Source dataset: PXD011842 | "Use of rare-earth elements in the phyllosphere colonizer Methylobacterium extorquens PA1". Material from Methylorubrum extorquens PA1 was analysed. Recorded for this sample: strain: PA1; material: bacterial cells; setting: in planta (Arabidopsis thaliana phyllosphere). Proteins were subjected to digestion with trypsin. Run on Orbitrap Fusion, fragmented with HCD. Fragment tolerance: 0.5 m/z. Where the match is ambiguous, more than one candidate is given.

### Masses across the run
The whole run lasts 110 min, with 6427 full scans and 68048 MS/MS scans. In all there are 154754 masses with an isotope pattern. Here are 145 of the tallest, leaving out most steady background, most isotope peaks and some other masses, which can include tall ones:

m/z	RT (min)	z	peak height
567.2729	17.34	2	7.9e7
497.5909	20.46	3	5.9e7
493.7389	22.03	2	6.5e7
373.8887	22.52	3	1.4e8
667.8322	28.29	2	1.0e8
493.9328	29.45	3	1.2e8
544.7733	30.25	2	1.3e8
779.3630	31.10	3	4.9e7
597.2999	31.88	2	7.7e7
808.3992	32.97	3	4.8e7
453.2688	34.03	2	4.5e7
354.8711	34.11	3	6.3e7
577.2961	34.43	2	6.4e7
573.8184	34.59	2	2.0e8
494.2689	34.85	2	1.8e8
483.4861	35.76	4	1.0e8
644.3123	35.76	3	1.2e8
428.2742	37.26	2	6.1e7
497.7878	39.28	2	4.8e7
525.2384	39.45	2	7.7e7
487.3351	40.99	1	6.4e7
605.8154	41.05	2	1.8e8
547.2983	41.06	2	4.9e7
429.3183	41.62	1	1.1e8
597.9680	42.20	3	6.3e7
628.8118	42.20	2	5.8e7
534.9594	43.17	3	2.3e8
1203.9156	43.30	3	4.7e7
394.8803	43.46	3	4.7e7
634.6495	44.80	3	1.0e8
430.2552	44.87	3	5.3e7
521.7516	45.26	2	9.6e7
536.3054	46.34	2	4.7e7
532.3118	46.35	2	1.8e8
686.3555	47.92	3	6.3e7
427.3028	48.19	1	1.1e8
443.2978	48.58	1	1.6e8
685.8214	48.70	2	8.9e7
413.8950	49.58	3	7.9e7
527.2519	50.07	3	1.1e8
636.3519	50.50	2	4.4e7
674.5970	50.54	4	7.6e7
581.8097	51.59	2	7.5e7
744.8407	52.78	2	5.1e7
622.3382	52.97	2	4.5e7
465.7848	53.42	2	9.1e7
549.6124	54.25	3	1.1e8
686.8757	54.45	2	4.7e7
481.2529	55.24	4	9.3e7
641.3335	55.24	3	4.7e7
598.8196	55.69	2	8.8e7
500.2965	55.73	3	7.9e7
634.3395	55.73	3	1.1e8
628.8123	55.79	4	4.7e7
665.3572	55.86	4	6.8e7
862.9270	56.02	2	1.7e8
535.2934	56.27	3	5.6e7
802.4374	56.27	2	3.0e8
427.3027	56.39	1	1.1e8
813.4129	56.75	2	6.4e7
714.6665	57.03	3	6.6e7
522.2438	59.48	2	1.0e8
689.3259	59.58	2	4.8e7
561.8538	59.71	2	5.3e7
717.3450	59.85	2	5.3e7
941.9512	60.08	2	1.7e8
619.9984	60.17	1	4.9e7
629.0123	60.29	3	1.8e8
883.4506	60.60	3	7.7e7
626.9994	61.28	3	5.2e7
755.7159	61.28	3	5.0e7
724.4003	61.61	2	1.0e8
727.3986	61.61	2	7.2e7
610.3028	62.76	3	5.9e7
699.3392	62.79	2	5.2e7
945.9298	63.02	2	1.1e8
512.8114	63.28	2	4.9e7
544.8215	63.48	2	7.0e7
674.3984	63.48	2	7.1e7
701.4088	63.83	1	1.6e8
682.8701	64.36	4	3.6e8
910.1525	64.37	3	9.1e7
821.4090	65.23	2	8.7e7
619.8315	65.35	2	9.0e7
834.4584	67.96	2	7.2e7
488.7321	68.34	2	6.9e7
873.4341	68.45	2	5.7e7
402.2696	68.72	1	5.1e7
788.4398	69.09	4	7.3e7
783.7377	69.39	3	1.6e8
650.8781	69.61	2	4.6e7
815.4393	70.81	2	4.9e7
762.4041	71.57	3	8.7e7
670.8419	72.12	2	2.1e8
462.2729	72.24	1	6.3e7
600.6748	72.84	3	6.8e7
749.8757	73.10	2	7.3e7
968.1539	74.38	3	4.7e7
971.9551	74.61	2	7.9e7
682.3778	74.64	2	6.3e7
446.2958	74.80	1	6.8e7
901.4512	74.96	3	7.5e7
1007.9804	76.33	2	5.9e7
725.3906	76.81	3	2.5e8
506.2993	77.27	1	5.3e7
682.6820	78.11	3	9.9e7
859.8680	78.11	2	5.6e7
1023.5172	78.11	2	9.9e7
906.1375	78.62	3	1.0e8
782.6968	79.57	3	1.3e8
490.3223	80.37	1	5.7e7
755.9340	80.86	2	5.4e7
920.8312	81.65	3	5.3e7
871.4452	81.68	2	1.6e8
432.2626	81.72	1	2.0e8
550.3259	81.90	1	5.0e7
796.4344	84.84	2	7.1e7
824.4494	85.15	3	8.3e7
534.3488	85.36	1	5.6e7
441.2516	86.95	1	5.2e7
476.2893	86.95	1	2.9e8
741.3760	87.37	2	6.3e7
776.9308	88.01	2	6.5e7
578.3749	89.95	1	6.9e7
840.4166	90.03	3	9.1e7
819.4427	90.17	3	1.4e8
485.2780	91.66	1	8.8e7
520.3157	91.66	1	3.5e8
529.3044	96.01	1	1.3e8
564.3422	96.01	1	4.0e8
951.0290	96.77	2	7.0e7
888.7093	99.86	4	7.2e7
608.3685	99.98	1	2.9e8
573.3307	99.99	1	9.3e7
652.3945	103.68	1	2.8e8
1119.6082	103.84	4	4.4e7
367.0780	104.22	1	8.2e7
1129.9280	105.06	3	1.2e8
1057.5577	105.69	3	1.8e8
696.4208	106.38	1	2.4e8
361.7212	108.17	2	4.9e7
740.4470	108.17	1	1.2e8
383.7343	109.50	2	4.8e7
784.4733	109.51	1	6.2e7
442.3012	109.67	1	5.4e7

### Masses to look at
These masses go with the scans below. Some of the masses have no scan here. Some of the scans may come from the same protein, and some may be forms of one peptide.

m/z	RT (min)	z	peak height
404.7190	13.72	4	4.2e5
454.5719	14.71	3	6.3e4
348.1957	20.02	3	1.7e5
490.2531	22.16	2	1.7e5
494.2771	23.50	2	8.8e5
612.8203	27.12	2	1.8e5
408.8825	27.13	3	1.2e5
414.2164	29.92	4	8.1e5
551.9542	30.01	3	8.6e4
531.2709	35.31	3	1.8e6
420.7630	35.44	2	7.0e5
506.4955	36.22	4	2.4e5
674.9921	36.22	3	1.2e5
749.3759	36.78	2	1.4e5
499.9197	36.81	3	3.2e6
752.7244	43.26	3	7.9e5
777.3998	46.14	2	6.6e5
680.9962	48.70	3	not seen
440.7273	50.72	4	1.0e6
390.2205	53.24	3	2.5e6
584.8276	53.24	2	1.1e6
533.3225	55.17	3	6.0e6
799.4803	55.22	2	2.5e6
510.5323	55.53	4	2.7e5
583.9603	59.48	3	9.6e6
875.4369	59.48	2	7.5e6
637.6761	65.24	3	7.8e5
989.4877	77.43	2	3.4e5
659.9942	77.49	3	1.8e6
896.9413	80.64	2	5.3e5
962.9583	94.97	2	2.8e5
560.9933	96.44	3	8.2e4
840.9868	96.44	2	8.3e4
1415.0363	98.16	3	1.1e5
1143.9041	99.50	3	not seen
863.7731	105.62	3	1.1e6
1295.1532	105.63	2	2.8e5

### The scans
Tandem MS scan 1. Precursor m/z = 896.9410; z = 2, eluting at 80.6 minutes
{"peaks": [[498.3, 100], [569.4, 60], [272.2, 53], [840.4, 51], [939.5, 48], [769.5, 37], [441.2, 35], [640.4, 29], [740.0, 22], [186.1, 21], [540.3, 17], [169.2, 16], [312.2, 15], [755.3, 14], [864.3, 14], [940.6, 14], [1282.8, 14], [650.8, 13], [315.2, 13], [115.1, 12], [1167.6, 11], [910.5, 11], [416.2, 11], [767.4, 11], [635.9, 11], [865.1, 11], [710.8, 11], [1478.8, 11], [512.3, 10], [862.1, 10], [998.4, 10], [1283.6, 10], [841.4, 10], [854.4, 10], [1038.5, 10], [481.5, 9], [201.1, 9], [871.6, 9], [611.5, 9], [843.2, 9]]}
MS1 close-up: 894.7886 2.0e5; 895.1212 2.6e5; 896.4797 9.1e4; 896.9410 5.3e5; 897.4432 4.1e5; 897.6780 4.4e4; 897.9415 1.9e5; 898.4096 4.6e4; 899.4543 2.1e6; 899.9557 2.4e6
First choice: (+43.01)-AAEPVDEVVAEAAPEPR - 0.85
Source protein: Transcriptional regulator, Ros/MucR family (TK0001_0853, A0A1P8QNA9, Methylorubrum extorquens)
Labelled peaks:
mz,ion
115.1,b1
186.1,b2
272.2,y2
315.2,b3
498.3,y4
569.4,y5
640.4,y6
740.0,y14^2
755.3,b7
769.5,y7
840.4,y8
841.4,y8+i
854.4,b8
939.5,y9
940.6,y9+i
1038.5,y10
1167.6,y11
1282.8,y12
1478.8,y14

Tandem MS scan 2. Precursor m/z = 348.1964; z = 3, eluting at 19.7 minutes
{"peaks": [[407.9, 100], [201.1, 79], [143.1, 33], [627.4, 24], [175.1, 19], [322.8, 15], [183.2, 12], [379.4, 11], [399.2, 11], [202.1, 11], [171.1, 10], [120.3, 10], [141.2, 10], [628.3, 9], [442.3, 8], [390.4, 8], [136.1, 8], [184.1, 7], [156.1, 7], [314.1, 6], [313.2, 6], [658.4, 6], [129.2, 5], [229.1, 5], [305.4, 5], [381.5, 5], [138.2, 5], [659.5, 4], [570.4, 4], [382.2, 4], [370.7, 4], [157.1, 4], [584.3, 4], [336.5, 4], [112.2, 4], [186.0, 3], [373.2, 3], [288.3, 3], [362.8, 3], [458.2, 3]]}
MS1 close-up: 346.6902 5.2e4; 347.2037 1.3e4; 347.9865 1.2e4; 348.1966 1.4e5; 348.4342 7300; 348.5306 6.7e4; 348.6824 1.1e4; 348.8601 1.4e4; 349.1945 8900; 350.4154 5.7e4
First choice: DLGLGQQRR - 0.99
Source protein: Transcriptional regulator, Ros/MucR family (TK0001_0853, A0A1P8QNA9, Methylorubrum extorquens)
Labelled peaks:
mz,ion
175.1,y1
201.1,a2
229.1,b2
313.2,y2-18
322.8,y5^2
379.4,y6^2
399.2,b4
407.9,y7^2
442.3,y3-17
584.3,b6
627.4,y5-17
628.3,y5-17+i

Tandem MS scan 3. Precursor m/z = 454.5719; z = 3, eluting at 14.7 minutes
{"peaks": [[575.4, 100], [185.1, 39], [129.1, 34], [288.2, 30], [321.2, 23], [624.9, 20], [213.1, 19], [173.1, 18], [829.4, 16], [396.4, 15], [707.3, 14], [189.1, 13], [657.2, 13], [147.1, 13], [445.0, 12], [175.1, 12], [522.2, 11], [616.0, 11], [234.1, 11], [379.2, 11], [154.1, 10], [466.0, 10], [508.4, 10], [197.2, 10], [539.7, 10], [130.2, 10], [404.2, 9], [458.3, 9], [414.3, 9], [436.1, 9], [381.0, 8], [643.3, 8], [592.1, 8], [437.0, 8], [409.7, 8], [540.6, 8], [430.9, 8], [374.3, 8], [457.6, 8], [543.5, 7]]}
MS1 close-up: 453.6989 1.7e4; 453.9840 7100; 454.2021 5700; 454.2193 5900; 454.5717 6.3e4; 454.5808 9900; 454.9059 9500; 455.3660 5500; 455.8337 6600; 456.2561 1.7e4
First choice: IVASGGRIDGDSSK - 0.95
Source protein: Kelch repeat-containing protein (KEC54_03155, A0AAX3WIG0, Methylorubrum extorquens)
Labelled peaks:
mz,ion
129.1,y1-18
147.1,y1
185.1,a2
213.1,b2
234.1,y2
321.2,y3
436.1,y4
539.7,y11^2
575.4,y12^2
624.9,y13^2

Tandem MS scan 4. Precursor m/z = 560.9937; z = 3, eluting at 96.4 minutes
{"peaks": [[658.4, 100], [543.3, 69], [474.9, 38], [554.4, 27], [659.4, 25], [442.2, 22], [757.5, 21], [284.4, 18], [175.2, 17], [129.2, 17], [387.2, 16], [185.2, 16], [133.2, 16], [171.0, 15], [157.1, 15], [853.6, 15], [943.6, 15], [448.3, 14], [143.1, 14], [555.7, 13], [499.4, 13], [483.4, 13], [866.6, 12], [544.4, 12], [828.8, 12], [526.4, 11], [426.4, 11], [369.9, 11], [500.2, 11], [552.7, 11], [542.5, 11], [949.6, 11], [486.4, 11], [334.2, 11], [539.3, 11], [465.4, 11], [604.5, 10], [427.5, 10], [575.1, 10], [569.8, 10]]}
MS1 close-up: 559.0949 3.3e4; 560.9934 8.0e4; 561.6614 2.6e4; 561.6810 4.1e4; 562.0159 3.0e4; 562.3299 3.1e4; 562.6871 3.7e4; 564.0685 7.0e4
First choice: VALAAQLADAVDGVVLR - 0.99
Source protein: GAF domain-containing protein (KEC54_22925, A0AAX3WCP7, Methylorubrum extorquens)
Labelled peaks:
mz,ion
143.1,a2
157.1,y1-18
171.0,b2
175.2,y1
284.4,b3
369.9,b8^2
387.2,y3
426.4,b5
486.4,y4
526.4,y5-17 or a6
543.3,y5
544.4,y5+i
554.4,b6
569.8,b12^2
658.4,y6
659.4,y6+i
757.5,y7
853.6,b9
943.6,y9

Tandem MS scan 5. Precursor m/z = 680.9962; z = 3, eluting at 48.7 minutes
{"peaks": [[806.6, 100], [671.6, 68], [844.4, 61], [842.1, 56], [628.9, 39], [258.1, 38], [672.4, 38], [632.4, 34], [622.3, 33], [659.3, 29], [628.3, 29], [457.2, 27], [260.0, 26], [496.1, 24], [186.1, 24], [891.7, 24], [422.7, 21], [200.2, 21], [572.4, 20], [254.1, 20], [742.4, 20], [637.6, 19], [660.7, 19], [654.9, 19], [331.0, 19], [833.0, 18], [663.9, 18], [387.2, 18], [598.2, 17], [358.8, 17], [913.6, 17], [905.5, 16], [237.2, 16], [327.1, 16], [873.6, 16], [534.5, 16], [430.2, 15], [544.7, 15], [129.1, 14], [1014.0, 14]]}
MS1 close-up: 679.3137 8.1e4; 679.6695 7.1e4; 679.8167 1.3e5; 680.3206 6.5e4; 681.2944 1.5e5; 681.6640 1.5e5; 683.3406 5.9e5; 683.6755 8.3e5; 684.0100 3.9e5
First choice: unassigned

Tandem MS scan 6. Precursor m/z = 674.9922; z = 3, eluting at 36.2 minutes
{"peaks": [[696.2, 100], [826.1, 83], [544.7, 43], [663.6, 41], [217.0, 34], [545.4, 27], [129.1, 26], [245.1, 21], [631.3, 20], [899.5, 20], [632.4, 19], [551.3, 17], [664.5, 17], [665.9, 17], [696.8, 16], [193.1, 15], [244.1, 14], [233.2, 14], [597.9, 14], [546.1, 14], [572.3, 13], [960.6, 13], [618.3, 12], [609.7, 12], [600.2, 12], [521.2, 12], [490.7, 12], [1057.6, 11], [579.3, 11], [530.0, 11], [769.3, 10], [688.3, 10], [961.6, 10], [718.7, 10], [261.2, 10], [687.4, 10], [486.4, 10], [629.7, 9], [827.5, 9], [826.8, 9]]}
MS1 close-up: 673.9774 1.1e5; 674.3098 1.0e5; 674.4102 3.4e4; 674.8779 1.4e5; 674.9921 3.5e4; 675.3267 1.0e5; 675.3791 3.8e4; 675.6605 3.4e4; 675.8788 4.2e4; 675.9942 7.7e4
First choice: GAPFPYPVHHTMAAEQGGR - 0.90
Source protein: Kelch repeat-containing protein (KEC54_03155, A0AAX3WIG0, Methylorubrum extorquens)
Labelled peaks:
mz,ion
129.1,b2
546.1,y5
551.3,y15^3
579.3,b16^3
597.9,y11^2
600.2,y16^3 or y6-17
688.3,y7
696.2,y13^2
826.1,y15^2
899.5,y16^2
1057.6,y10

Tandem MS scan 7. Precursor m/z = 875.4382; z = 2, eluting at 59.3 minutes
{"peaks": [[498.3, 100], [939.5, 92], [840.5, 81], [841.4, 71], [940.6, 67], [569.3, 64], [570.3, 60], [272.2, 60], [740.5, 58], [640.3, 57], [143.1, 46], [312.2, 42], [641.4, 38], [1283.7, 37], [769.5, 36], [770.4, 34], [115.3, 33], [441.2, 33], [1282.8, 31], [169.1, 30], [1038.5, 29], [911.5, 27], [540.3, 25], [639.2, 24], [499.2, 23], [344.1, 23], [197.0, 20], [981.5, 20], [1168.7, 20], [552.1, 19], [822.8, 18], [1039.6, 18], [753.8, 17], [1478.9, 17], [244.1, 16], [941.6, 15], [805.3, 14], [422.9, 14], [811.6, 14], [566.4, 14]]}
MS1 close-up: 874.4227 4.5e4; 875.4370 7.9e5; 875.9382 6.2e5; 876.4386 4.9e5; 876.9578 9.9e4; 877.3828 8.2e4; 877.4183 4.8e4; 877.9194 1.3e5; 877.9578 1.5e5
Compared with scan 1, the neutral mass is about 43.01 Da lighter. The peaks in common include scan 1's y5, y6, y7, y8, y9, y10, y12 and y14. Moved by the same mass: that scan's b2 to 143.1, b8 to 811.6.
First choice: AAEPVDEVVAEAAPEPR - 0.99
Source protein: Transcriptional regulator, Ros/MucR family (TK0001_0853, A0A1P8QNA9, Methylorubrum extorquens)
Labelled peaks:
mz,ion
143.1,b2
244.1,a3
272.2,y2 or b3
498.3,y4
499.2,y4+i
569.3,y5
640.3,y6
769.5,y7
811.6,b8
840.5,y8
939.5,y9
940.6,y9+i
981.5,b10
1038.5,y10
1039.6,y10+i
1282.8,y12
1478.9,y14

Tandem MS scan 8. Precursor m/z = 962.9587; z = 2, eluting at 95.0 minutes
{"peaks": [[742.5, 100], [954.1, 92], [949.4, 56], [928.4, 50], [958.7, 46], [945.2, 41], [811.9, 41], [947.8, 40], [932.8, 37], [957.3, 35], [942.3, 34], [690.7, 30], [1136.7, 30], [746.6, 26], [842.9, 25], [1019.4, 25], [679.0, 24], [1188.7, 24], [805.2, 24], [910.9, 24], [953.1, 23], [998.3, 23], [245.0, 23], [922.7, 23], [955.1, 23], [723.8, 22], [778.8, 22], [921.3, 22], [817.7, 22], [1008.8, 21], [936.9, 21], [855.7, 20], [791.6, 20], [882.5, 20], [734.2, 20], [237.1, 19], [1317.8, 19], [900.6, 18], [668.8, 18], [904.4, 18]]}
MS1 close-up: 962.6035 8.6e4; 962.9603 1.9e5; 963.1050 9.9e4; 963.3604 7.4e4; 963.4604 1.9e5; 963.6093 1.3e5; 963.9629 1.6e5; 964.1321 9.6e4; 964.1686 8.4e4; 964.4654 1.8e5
First choice: TYDEVEAFDLPGNLWR - 0.90
Source protein: Kelch repeat-containing protein (KEC54_03155, A0AAX3WIG0, Methylorubrum extorquens)
Labelled peaks:
mz,ion
237.1,a2
742.5,y6
855.7,y7
954.1,parent-18^2
1188.7,y10
1317.8,y11

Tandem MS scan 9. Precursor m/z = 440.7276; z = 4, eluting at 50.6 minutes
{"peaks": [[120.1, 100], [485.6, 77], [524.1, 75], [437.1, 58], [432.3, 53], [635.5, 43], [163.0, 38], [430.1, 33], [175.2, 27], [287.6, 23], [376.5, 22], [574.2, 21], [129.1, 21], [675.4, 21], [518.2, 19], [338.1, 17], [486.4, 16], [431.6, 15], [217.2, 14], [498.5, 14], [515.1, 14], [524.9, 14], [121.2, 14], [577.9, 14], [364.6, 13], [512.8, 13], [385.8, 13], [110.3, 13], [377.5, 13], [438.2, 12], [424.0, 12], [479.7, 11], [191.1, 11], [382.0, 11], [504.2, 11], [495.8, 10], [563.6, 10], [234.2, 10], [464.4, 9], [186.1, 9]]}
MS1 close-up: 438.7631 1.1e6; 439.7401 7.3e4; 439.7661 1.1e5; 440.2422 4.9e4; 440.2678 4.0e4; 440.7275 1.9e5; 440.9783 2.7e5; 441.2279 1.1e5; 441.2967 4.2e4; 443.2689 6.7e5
First choice: GTIWGNPFVIGRDGDR - 0.20 / DLFQKVFDEEFKSK - 0.05
Different peptides fit this precursor.
Source protein: DUF4326 domain-containing protein (Mchl_5565, B7L393, Methylorubrum extorquens), if the peptide is right
Labelled peaks (top candidate):
mz,ion
120.1,Imm-F
175.2,y1
437.1,b8^2
518.2,y9^2
675.4,y6

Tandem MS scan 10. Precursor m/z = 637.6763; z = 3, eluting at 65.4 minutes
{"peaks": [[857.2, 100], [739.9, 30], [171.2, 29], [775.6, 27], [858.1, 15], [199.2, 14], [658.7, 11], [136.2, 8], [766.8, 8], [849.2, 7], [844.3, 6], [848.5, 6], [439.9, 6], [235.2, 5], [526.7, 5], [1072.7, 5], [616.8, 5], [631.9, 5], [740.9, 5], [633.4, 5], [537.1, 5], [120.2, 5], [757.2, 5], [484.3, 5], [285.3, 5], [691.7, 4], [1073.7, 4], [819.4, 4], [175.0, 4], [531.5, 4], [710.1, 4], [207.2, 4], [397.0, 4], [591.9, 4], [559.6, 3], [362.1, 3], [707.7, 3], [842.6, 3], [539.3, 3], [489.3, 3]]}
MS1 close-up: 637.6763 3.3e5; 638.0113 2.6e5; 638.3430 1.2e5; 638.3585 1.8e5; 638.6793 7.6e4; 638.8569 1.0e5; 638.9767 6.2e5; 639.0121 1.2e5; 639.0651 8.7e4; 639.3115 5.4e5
First choice: VVYAYSRPEWTALVTR - 0.90
Source protein: Putative aliphatic sulfonates-binding protein (KEC54_01430, A0AAX3WFX3, Methylorubrum extorquens)
Labelled peaks:
mz,ion
136.2,Imm-Y
171.2,a2
175.0,y1
199.2,b2
362.1,b3
537.1,y9^2
559.6,y5
631.9,parent-18^3
658.7,y11^2
739.9,y12^2
775.6,y13^2
857.2,y14^2
1072.7,y9
1073.7,y9+i

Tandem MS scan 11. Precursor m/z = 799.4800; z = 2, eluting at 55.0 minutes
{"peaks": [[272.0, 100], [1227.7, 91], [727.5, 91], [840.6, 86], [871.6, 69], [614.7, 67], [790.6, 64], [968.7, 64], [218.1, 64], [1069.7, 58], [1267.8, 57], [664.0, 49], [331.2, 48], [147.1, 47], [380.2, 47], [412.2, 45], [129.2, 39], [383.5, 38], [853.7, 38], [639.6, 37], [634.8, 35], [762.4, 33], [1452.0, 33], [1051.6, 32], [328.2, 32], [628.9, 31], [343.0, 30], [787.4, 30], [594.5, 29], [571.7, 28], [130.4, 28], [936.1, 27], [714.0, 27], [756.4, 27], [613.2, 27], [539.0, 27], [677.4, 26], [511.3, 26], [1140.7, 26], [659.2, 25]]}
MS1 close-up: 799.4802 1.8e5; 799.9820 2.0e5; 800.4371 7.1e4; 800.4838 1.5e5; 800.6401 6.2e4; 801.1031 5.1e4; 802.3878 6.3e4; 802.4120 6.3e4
First choice: SALVSATKLPEAVIAK - 0.99
Source protein: a variant or close relative of Putative aliphatic sulfonates-binding protein (KEC54_01430, A0AAX3WFX3, Methylorubrum extorquens)
Labelled peaks:
mz,ion
129.2,y1-18
147.1,y1
218.1,y2
272.0,b3
331.2,y3
511.3,b6-18
613.2,y6-17 or b7-17
614.7,y12^2
664.0,y13^2
727.5,y7
756.4,y15^2
790.6,parent-18^2
840.6,y8
871.6,b9
968.7,y9
1069.7,y10
1140.7,y11
1227.7,y12
1267.8,b13
1452.0,b15

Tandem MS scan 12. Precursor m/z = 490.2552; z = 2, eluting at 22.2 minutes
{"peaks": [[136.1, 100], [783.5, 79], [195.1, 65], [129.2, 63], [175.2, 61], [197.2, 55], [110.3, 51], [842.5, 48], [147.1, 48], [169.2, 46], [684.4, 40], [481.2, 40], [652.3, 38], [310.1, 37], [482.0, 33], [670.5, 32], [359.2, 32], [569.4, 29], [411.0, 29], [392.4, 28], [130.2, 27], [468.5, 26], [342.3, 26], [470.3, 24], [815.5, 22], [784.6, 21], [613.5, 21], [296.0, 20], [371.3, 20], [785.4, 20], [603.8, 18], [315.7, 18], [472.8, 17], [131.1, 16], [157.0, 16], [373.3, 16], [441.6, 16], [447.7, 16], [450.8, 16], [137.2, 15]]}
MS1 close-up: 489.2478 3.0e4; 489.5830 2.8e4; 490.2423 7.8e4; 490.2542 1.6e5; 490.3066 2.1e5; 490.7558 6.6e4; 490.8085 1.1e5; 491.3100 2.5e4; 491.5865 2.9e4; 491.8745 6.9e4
First choice: HGFGAVTYK - 0.99
Source protein: Kelch repeat-containing protein (KEC54_03155, A0AAX3WIG0, Methylorubrum extorquens)
Labelled peaks:
mz,ion
129.2,y1-18
136.1,Imm-Y
147.1,y1
195.1,b2
310.1,y2
342.3,b3
470.3,b5
481.2,parent-18^2
569.4,b6
652.3,b7-18
670.5,b7
815.5,b8-18
842.5,y8

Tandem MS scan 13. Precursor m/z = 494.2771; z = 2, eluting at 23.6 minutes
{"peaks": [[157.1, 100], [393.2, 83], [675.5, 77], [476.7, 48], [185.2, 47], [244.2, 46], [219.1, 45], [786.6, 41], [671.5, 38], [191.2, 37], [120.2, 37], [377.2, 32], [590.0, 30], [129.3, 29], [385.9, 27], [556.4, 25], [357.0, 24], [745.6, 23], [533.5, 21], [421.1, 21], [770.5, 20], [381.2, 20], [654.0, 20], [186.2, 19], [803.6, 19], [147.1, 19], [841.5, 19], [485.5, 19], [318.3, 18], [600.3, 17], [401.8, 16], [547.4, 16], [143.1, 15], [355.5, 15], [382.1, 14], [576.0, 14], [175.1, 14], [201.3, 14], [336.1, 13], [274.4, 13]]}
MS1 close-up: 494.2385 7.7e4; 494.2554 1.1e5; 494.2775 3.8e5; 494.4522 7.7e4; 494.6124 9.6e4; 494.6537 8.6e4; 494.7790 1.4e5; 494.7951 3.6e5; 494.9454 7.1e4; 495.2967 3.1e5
First choice: ALQGAGLTEK - 0.99
Source protein: Putative aliphatic sulfonates-binding protein (KEC54_01430, A0AAX3WFX3, Methylorubrum extorquens)
Labelled peaks:
mz,ion
129.3,y1-18
147.1,y1
157.1,a2
185.2,b2
274.4,y5^2
377.2,y3
485.5,parent-18^2
547.4,y5
600.3,y6-18
675.5,y7
803.6,y8
841.5,b9

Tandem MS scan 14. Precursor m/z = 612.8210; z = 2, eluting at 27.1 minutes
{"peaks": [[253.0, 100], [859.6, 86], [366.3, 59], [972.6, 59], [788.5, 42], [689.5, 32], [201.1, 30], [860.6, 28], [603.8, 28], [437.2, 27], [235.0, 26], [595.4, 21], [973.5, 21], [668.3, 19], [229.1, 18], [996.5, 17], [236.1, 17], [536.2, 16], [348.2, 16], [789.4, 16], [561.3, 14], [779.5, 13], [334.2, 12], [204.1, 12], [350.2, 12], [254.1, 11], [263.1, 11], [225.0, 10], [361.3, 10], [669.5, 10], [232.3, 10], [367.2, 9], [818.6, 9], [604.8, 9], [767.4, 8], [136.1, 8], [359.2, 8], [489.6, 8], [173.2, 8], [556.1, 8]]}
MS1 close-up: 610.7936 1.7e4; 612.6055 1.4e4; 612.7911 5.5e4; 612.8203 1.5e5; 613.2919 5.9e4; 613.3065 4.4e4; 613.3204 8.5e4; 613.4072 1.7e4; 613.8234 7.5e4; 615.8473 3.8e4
First choice: DHLAVQTVEGR - 0.99
Source protein: Kelch repeat-containing protein (KEC54_03155, A0AAX3WIG0, Methylorubrum extorquens)
Labelled peaks:
mz,ion
225.0,a2
232.3,y2
235.0,b2-18
253.0,b2
348.2,b3-18
361.3,y3
366.3,b3
367.2,b3+i
437.2,b4
536.2,b5
561.3,y5
603.8,parent-18^2
689.5,y6
788.5,y7
789.4,y7+i
859.6,y8
860.6,y8+i
972.6,y9
973.5,y9+i

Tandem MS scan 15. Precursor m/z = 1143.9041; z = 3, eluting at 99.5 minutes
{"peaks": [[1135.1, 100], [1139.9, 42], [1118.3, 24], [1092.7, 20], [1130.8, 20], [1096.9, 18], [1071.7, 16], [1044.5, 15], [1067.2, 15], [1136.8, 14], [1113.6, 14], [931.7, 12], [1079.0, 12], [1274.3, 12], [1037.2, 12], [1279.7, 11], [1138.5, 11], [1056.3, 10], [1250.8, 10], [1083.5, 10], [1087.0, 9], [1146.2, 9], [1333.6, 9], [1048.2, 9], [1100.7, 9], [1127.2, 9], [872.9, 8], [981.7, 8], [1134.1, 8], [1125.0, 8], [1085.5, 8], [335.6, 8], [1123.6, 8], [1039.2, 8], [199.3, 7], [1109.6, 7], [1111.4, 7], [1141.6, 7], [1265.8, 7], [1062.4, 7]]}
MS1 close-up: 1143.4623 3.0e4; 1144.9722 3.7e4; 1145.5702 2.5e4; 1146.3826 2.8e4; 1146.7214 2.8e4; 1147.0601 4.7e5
First choice: no peptide assigned

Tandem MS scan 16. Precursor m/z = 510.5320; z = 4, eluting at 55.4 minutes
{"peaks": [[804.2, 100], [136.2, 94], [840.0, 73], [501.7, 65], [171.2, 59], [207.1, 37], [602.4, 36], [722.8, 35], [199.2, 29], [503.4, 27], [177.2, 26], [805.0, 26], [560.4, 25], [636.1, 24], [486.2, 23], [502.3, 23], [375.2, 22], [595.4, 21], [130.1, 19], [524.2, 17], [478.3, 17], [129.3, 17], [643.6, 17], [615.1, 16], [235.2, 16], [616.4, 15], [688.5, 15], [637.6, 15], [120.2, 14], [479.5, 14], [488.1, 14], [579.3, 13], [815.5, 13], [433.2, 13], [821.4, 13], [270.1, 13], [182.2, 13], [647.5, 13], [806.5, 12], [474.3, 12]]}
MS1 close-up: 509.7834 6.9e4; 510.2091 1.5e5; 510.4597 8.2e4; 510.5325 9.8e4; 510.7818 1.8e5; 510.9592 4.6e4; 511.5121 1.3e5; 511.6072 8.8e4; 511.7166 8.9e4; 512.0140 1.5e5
Compared with scan 10, this peptide measures about 128.09 Da heavier. Recurring here: scan 10's b2. Moved by the same mass, divided by the ion's charge: that scan's y11^2 to 722.8 (y12^2 here), y12^2 to 804.2 (y13^2 here).
First choice: VVYAYSRPEWTALVTRK - 0.99
Source protein: Putative aliphatic sulfonates-binding protein (KEC54_01430, A0AAX3WFX3, Methylorubrum extorquens)
Labelled peaks:
mz,ion
130.1,y1-17
136.2,Imm-Y
171.2,a2
199.2,b2
433.2,b4
486.2,y4-17
488.1,y8^2
503.4,y4
616.4,y5
647.5,y16^3
722.8,y12^2
804.2,y13^2
821.4,b7-18

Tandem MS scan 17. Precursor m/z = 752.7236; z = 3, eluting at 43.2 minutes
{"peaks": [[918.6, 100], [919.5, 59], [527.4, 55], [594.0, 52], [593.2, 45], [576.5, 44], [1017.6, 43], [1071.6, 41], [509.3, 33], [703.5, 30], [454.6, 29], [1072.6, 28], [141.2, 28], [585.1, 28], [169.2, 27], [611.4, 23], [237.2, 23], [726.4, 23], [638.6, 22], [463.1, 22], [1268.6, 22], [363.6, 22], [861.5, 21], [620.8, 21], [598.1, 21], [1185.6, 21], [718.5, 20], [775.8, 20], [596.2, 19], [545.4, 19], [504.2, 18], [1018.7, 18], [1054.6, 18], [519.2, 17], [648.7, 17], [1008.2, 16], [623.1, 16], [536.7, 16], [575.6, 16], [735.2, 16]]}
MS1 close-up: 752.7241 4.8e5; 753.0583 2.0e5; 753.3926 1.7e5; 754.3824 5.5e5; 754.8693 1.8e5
First choice: QIERTDLSQPAVGSAQAESIR - 0.99
Source protein: Putative aliphatic sulfonates-binding protein (KEC54_01430, A0AAX3WFX3, Methylorubrum extorquens)
Labelled peaks:
mz,ion
509.3,y10^2
527.4,b4
585.1,b10^2
593.2,y12^2
611.4,b5-17 or b11-18^2
620.8,b11^2
648.7,y13-18^2
703.5,y6
726.4,b6-17
861.5,y8
918.6,y9
919.5,y9+i
1008.2,y19^2
1017.6,y10
1018.7,y10+i
1054.6,b9-17
1071.6,b9
1072.6,b9+i
1185.6,y12

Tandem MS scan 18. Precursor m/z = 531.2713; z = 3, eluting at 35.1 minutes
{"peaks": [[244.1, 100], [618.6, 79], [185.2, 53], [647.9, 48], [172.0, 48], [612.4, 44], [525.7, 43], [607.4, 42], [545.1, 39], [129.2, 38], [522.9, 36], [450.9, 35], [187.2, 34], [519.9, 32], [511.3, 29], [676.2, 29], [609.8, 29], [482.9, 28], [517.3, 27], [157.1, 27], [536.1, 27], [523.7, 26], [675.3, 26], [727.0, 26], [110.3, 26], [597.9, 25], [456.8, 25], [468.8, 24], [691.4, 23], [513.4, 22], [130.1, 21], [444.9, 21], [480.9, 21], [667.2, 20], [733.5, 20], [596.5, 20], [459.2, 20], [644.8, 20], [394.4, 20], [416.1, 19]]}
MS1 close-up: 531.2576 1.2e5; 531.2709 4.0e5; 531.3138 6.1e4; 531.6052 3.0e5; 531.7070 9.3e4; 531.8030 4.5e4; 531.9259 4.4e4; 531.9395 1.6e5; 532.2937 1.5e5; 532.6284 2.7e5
First choice: KLDEEFGAAGGTTAPK - 0.50
Source protein: assimilatory sulfite reductase (NADPH) (BK022_01355, A0A1S1PA26, Methylorubrum extorquens), if the peptide is right
Labelled peaks:
mz,ion
129.2,y1-18
244.1,y2
416.1,y4 or y10^2
517.3,y5
618.6,y13^2
676.2,y14^2

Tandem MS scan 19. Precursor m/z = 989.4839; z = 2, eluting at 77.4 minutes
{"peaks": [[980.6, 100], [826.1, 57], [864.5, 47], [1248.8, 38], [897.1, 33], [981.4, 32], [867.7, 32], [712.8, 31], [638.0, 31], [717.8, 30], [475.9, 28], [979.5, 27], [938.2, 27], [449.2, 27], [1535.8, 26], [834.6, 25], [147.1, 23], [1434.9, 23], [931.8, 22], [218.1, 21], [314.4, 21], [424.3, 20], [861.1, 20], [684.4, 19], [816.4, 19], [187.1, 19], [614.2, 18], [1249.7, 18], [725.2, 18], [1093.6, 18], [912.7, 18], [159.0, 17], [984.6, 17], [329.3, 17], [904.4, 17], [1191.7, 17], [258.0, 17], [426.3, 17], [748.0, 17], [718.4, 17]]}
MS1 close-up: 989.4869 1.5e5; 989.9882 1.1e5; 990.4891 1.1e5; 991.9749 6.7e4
First choice: DAAANTWGVLDVREDFAK - 0.99
Source protein: Putative aliphatic sulfonates-binding protein (KEC54_01430, A0AAX3WFX3, Methylorubrum extorquens)
Labelled peaks:
mz,ion
147.1,y1
187.1,b2
218.1,y2
258.0,b3
329.3,b4
426.3,b5-17
717.8,y12^2
816.4,y14-18^2
861.1,y15^2
864.5,y7
979.5,y8
980.6,parent-18^2
1191.7,y10
1248.8,y11
1249.7,y11+i
1434.9,y12
1535.8,y13

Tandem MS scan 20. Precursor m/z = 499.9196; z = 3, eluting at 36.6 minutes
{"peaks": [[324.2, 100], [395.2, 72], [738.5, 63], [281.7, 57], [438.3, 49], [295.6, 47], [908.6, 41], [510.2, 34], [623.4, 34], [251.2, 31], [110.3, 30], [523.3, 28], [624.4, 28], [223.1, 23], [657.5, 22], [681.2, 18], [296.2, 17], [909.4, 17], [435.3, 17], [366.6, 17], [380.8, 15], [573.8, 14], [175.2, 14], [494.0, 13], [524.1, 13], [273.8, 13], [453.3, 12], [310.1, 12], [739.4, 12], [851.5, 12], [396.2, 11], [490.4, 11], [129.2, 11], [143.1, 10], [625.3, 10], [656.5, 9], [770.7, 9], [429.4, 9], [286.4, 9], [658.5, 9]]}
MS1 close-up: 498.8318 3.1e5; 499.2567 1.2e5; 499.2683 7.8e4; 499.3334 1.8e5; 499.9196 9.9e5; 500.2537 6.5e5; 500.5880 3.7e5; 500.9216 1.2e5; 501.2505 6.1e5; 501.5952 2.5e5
First choice: HLTTHGLDIDGYR - 0.99
Source protein: Transcriptional regulator, Ros/MucR family (TK0001_0853, A0A1P8QNA9, Methylorubrum extorquens)
Labelled peaks:
mz,ion
110.3,Imm-H
175.2,y1
223.1,a2
251.2,b2
295.6,b5^2
324.2,a3 or b6^2
380.8,b7^2
395.2,y3
396.2,y3+i
429.4,b8-18^2
435.3,b4-18
438.3,b8^2
453.3,b4
494.0,parent-18^3
510.2,y4
523.3,y9^2
573.8,y10^2
623.4,y5
681.2,y12^2
738.5,y6
739.4,y6+i
851.5,y7
908.6,y8
909.4,y8+i

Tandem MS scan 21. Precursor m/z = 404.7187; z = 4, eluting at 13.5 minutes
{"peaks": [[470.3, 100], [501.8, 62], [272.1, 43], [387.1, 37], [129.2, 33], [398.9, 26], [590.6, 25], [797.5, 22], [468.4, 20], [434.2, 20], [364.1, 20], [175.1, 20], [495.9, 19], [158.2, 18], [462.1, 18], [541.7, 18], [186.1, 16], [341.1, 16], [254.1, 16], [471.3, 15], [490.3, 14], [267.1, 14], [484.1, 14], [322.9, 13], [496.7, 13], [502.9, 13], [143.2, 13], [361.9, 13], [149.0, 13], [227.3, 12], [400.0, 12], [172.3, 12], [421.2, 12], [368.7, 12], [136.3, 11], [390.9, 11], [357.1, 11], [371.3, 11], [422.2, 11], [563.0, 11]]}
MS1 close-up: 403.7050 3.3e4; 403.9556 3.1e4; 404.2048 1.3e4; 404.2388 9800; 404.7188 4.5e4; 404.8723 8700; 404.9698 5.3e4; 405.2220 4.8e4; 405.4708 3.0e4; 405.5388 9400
First choice: no peptide assigned

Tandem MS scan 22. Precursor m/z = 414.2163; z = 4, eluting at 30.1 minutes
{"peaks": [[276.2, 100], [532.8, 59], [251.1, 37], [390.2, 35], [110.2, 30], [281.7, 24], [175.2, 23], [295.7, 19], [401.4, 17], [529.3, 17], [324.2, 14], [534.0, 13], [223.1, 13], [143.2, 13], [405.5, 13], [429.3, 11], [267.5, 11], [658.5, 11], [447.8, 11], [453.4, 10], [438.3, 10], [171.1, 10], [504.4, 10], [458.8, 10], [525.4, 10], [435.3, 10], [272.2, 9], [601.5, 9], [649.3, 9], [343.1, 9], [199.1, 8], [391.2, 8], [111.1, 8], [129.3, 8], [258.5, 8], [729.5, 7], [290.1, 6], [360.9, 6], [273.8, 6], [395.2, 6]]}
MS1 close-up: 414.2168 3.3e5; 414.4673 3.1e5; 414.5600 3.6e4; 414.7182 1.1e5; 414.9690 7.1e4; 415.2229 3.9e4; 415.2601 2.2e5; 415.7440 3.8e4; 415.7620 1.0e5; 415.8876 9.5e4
Relative to scan 20, this peptide measures about 156.10 Da heavier. Recurring here: that scan's b2, b4, b5^2, b8^2 and y1. Shifted by that mass, divided by the ion's charge: scan 20's y9^2 to 601.5 (y10^2 here).
First choice: HLTTHGLDIDGYRR - 0.99
Source protein: Transcriptional regulator, Ros/MucR family (TK0001_0853, A0A1P8QNA9, Methylorubrum extorquens)
Labelled peaks:
mz,ion
110.2,Imm-H
175.2,y1
223.1,a2
251.1,b2
276.2,y4^2
295.7,b5^2
324.2,a3 or b6^2
390.2,y6^2
401.4,y10^3
435.3,b4-18 or y11^3
438.3,b8^2
447.8,y7^2
453.4,b4
504.4,y8^2
532.8,y9^2
601.5,y10^2
649.3,y5-17

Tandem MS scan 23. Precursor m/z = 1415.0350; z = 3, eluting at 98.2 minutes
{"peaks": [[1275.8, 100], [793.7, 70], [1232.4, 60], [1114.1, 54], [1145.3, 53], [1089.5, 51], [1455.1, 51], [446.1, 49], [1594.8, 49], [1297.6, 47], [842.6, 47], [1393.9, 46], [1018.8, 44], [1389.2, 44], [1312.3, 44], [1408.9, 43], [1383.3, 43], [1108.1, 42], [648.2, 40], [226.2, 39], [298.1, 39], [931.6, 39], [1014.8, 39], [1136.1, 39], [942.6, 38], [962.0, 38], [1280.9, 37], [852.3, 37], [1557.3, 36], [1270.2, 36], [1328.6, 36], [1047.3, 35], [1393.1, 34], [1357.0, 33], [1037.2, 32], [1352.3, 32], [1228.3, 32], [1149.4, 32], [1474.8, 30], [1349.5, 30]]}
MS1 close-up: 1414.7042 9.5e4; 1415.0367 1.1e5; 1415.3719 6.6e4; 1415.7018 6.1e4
First choice: unidentified

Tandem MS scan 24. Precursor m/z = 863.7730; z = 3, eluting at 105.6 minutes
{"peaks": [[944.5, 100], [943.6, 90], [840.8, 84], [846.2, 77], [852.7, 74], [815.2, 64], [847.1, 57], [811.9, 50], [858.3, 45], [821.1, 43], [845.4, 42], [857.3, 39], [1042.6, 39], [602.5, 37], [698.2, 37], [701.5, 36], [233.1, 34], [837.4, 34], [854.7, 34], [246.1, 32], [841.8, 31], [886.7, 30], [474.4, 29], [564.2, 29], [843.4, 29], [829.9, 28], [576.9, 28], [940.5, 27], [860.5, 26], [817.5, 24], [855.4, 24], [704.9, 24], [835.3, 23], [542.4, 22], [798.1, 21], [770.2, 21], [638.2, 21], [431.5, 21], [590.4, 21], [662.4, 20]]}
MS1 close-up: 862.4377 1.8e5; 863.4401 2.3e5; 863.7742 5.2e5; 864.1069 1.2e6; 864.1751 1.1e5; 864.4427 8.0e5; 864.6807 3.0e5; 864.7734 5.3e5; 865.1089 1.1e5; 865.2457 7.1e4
First choice: ITFINEIADLC(+57.02)EQVGANVQEVAR - 0.90
Source protein: UDP-glucose 6-dehydrogenase (BK022_24125, A0A1S1P0E5, Methylorubrum extorquens)
Labelled peaks:
mz,ion
246.1,y2
474.4,y4
576.9,y11-18^2
602.5,y5
701.5,y6
815.2,b14-18^2 or y7
852.7,b15^2
886.7,y8
943.6,y9
1042.6,y10

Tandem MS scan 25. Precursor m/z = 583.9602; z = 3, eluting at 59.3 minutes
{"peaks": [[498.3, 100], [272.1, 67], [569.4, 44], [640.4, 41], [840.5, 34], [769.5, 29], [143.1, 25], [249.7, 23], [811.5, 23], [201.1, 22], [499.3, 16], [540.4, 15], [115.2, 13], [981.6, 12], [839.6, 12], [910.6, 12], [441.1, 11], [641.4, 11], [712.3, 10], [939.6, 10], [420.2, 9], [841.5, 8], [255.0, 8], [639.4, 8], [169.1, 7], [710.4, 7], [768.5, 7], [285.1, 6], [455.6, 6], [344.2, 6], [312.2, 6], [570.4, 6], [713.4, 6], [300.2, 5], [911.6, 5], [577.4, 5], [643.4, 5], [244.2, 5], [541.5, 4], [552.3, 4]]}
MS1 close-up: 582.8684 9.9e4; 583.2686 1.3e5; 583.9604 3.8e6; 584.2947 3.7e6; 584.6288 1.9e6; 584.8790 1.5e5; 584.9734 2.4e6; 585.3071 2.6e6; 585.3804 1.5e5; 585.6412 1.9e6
The same neutral mass as scan 7, in a different charge state and at about the same time. Shared peaks include that scan's b8, b10, y4, y5, y6, y7, y8 and y9.
First choice: AAEPVDEVVAEAAPEPR - 0.99
Source protein: Transcriptional regulator, Ros/MucR family (TK0001_0853, A0A1P8QNA9, Methylorubrum extorquens)
Labelled peaks:
mz,ion
115.2,a2
143.1,b2
201.1,y3^2
244.2,a3
249.7,y4^2
272.1,y2 or b3
285.1,y5^2
498.3,y4
499.3,y4+i
552.3,y5-17
569.4,y5
570.4,y5+i
640.4,y6
641.4,y6+i
712.3,b7
713.4,b7+i
769.5,y7
811.5,b8
840.5,y8
841.5,y8+i
910.6,b9
911.6,b9+i
939.6,y9
981.6,b10

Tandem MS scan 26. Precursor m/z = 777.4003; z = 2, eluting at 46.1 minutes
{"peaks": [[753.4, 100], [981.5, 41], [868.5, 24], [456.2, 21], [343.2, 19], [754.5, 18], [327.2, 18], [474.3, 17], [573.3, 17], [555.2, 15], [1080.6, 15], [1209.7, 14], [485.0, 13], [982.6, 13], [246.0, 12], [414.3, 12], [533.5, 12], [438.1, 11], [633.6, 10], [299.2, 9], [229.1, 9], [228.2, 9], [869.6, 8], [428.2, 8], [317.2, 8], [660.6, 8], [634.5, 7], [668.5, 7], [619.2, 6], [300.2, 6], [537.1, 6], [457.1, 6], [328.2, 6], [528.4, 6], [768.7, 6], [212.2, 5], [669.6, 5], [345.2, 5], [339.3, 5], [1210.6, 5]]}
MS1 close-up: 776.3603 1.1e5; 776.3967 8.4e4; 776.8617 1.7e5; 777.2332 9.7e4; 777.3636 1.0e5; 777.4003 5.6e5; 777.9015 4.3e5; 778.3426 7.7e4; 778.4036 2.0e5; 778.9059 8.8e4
First choice: SGTVEVLDPNGAAPAR - 0.99
Source protein: Kelch repeat-containing protein (KEC54_03155, A0AAX3WIG0, Methylorubrum extorquens)
Labelled peaks:
mz,ion
228.2,y2-18 or b3-18
229.1,y2-17 or b3-17
246.0,b3 or y2
317.2,a4
327.2,b4-18
343.2,y3
345.2,b4
414.3,y4
456.2,b5-18
457.1,b5-18+i
474.3,b5
555.2,b6-18
573.3,b6
668.5,b7-18
753.4,y8
754.5,y8+i
868.5,y9
869.6,y9+i
981.5,y10
982.6,y10+i
1080.6,y11
1209.7,y12
1210.6,y12+i

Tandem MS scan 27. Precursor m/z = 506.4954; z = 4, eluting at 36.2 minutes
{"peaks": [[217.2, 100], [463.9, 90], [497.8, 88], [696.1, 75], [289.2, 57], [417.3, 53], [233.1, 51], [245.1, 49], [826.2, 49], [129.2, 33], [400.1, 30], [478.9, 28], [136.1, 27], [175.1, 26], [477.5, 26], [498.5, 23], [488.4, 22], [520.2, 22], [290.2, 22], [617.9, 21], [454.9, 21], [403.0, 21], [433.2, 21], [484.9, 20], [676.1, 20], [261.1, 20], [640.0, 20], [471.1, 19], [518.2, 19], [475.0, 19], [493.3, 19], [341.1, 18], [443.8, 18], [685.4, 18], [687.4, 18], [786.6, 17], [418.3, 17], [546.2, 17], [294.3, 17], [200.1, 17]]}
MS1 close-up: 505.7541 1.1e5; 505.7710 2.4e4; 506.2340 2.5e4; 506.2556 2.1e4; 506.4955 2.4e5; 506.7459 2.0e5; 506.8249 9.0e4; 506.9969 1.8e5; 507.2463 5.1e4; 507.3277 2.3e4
Same neutral mass as scan 6, at another charge and at about the same time. Recurring here: scan 6's b2, y5, y13^2 and y15^2.
First choice: GAPFPYPVHHTMAAEQGGR - 0.90
Source protein: Kelch repeat-containing protein (KEC54_03155, A0AAX3WIG0, Methylorubrum extorquens)
Labelled peaks:
mz,ion
129.2,b2
136.1,Imm-Y
175.1,y1
289.2,y3
417.3,y4
418.3,y4+i
475.0,b9-18^2
546.2,y5
696.1,y13^2
826.2,y15^2

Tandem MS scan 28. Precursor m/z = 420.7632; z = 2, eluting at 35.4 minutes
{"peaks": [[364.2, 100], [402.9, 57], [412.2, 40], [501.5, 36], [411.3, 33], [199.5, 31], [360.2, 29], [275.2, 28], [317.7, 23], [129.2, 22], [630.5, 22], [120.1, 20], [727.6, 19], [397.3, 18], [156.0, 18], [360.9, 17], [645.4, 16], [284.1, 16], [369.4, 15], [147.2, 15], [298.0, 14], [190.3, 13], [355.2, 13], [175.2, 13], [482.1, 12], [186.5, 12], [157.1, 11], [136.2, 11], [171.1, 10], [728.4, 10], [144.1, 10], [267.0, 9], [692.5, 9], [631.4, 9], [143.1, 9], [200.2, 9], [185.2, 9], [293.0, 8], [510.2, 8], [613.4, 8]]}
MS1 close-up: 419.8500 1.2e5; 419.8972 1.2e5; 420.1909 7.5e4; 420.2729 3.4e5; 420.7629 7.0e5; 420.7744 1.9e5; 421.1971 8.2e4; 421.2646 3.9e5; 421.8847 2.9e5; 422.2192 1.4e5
First choice: LPEAVIAK - 0.99
Source protein: Putative aliphatic sulfonates-binding protein (KEC54_01430, A0AAX3WFX3, Methylorubrum extorquens)
Labelled peaks:
mz,ion
129.2,y1-18
147.2,y1
200.2,y2-18
364.2,y7^2
411.3,b4
412.2,parent-18^2
501.5,y5
613.4,y6-17
630.5,y6
631.4,y6+i
727.6,y7
728.4,y7+i

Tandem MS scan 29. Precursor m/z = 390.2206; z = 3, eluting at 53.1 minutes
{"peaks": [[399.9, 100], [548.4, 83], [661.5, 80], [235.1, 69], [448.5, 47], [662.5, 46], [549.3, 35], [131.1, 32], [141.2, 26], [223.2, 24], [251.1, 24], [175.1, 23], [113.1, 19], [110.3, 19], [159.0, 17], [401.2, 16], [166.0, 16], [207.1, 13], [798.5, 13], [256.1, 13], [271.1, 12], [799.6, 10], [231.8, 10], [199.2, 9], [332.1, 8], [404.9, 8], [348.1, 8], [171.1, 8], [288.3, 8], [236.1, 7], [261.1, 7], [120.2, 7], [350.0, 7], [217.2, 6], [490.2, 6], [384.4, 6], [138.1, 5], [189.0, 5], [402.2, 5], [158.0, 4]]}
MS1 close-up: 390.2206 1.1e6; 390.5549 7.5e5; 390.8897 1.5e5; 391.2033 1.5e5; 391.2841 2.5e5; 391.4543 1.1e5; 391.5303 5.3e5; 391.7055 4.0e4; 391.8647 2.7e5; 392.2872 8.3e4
First choice: GTDPHIFLIR - 0.99
Source protein: Putative aliphatic sulfonates-binding protein (KEC54_01430, A0AAX3WFX3, Methylorubrum extorquens)
Labelled peaks:
mz,ion
120.2,Imm-F
131.1,a2
158.0,y1-17
159.0,b2
175.1,y1
256.1,b3-18
271.1,y2-17
288.3,y2
399.9,y6^2
401.2,y3
402.2,y3+i
448.5,y7^2
490.2,b5-18
548.4,y4
549.3,y4+i
661.5,y5
798.5,y6

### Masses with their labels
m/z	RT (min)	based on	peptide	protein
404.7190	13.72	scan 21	unknown	-
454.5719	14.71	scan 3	IVASGGRIDGDSSK	Kelch repeat-containing protein (A0AAX3WIG0)
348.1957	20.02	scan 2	DLGLGQQRR	Transcriptional regulator, Ros/MucR family (A0A1P8QNA9)
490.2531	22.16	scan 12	HGFGAVTYK	Kelch repeat-containing protein (A0AAX3WIG0)
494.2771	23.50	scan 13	ALQGAGLTEK	Putative aliphatic sulfonates-binding protein (A0AAX3WFX3)
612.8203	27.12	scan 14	DHLAVQTVEGR	Kelch repeat-containing protein (A0AAX3WIG0)
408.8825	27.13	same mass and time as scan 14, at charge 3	DHLAVQTVEGR	Kelch repeat-containing protein (A0AAX3WIG0)
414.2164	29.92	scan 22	HLTTHGLDIDGYRR	Transcriptional regulator, Ros/MucR family (A0A1P8QNA9)
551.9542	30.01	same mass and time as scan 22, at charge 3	HLTTHGLDIDGYRR	Transcriptional regulator, Ros/MucR family (A0A1P8QNA9)
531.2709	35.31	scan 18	KLDEEFGAAGGTTAPK (uncertain)	assimilatory sulfite reductase (NADPH) (A0A1S1PA26), if the peptide is right
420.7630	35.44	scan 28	LPEAVIAK	Putative aliphatic sulfonates-binding protein (A0AAX3WFX3)
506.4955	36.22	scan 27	GAPFPYPVHHTMAAEQGGR	Kelch repeat-containing protein (A0AAX3WIG0)
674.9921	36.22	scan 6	GAPFPYPVHHTMAAEQGGR	Kelch repeat-containing protein (A0AAX3WIG0)
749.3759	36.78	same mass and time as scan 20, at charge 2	HLTTHGLDIDGYR	Transcriptional regulator, Ros/MucR family (A0A1P8QNA9)
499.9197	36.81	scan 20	HLTTHGLDIDGYR	Transcriptional regulator, Ros/MucR family (A0A1P8QNA9)
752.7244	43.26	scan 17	QIERTDLSQPAVGSAQAESIR	Putative aliphatic sulfonates-binding protein (A0AAX3WFX3)
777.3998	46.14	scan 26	SGTVEVLDPNGAAPAR	Kelch repeat-containing protein (A0AAX3WIG0)
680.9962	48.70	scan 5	unknown	-
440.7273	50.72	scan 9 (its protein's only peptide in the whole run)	GTIWGNPFVIGRDGDR (only a guess)	DUF4326 domain-containing protein (B7L393), if the peptide is right (rests on one peptide)
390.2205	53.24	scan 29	GTDPHIFLIR	Putative aliphatic sulfonates-binding protein (A0AAX3WFX3)
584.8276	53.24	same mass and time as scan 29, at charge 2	GTDPHIFLIR	Putative aliphatic sulfonates-binding protein (A0AAX3WFX3)
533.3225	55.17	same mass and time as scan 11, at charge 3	SALVSATKLPEAVIAK	a variant or close relative of Putative aliphatic sulfonates-binding protein (A0AAX3WFX3)
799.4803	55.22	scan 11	SALVSATKLPEAVIAK	a variant or close relative of Putative aliphatic sulfonates-binding protein (A0AAX3WFX3)
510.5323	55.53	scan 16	VVYAYSRPEWTALVTRK	Putative aliphatic sulfonates-binding protein (A0AAX3WFX3)
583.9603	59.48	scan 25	AAEPVDEVVAEAAPEPR	Transcriptional regulator, Ros/MucR family (A0A1P8QNA9)
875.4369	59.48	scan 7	AAEPVDEVVAEAAPEPR	Transcriptional regulator, Ros/MucR family (A0A1P8QNA9)
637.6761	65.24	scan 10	VVYAYSRPEWTALVTR	Putative aliphatic sulfonates-binding protein (A0AAX3WFX3)
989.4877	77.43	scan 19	DAAANTWGVLDVREDFAK	Putative aliphatic sulfonates-binding protein (A0AAX3WFX3)
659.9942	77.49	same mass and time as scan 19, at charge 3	DAAANTWGVLDVREDFAK	Putative aliphatic sulfonates-binding protein (A0AAX3WFX3)
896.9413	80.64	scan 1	(+43.01)-AAEPVDEVVAEAAPEPR	Transcriptional regulator, Ros/MucR family (A0A1P8QNA9)
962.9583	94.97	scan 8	TYDEVEAFDLPGNLWR	Kelch repeat-containing protein (A0AAX3WIG0)
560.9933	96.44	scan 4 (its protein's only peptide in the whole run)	VALAAQLADAVDGVVLR	GAF domain-containing protein (A0AAX3WCP7) (rests on one peptide)
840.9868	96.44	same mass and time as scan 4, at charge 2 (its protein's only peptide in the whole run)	VALAAQLADAVDGVVLR	GAF domain-containing protein (A0AAX3WCP7) (rests on one peptide)
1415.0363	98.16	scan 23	unknown	-
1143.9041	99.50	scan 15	unknown	-
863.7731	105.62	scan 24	ITFINEIADLC(+57.02)EQVGANVQEVAR	UDP-glucose 6-dehydrogenase (A0A1S1P0E5)
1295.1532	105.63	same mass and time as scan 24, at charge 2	ITFINEIADLC(+57.02)EQVGANVQEVAR	UDP-glucose 6-dehydrogenase (A0A1S1P0E5)

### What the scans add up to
- Scans 1, 2, 7, 20, 22 and 25: 4 peptides of Transcriptional regulator, Ros/MucR family (TK0001_0853, A0A1P8QNA9, Methylorubrum extorquens). These scans cover residues 91-104, 129-137 and 143-159 of its 177 residues.
- Scans 3, 6, 8, 12, 14, 26 and 27: 6 peptides of Kelch repeat-containing protein (KEC54_03155, A0AAX3WIG0, Methylorubrum extorquens). These scans cover residues 80-98, 184-208, 256-271, 281-289 and 306-321 of its 321 residues.
- Scans 10, 11, 13, 16, 17, 19, 28 and 29: 8 peptides of Putative aliphatic sulfonates-binding protein (KEC54_01430, A0AAX3WFX3, Methylorubrum extorquens) or of its close relatives.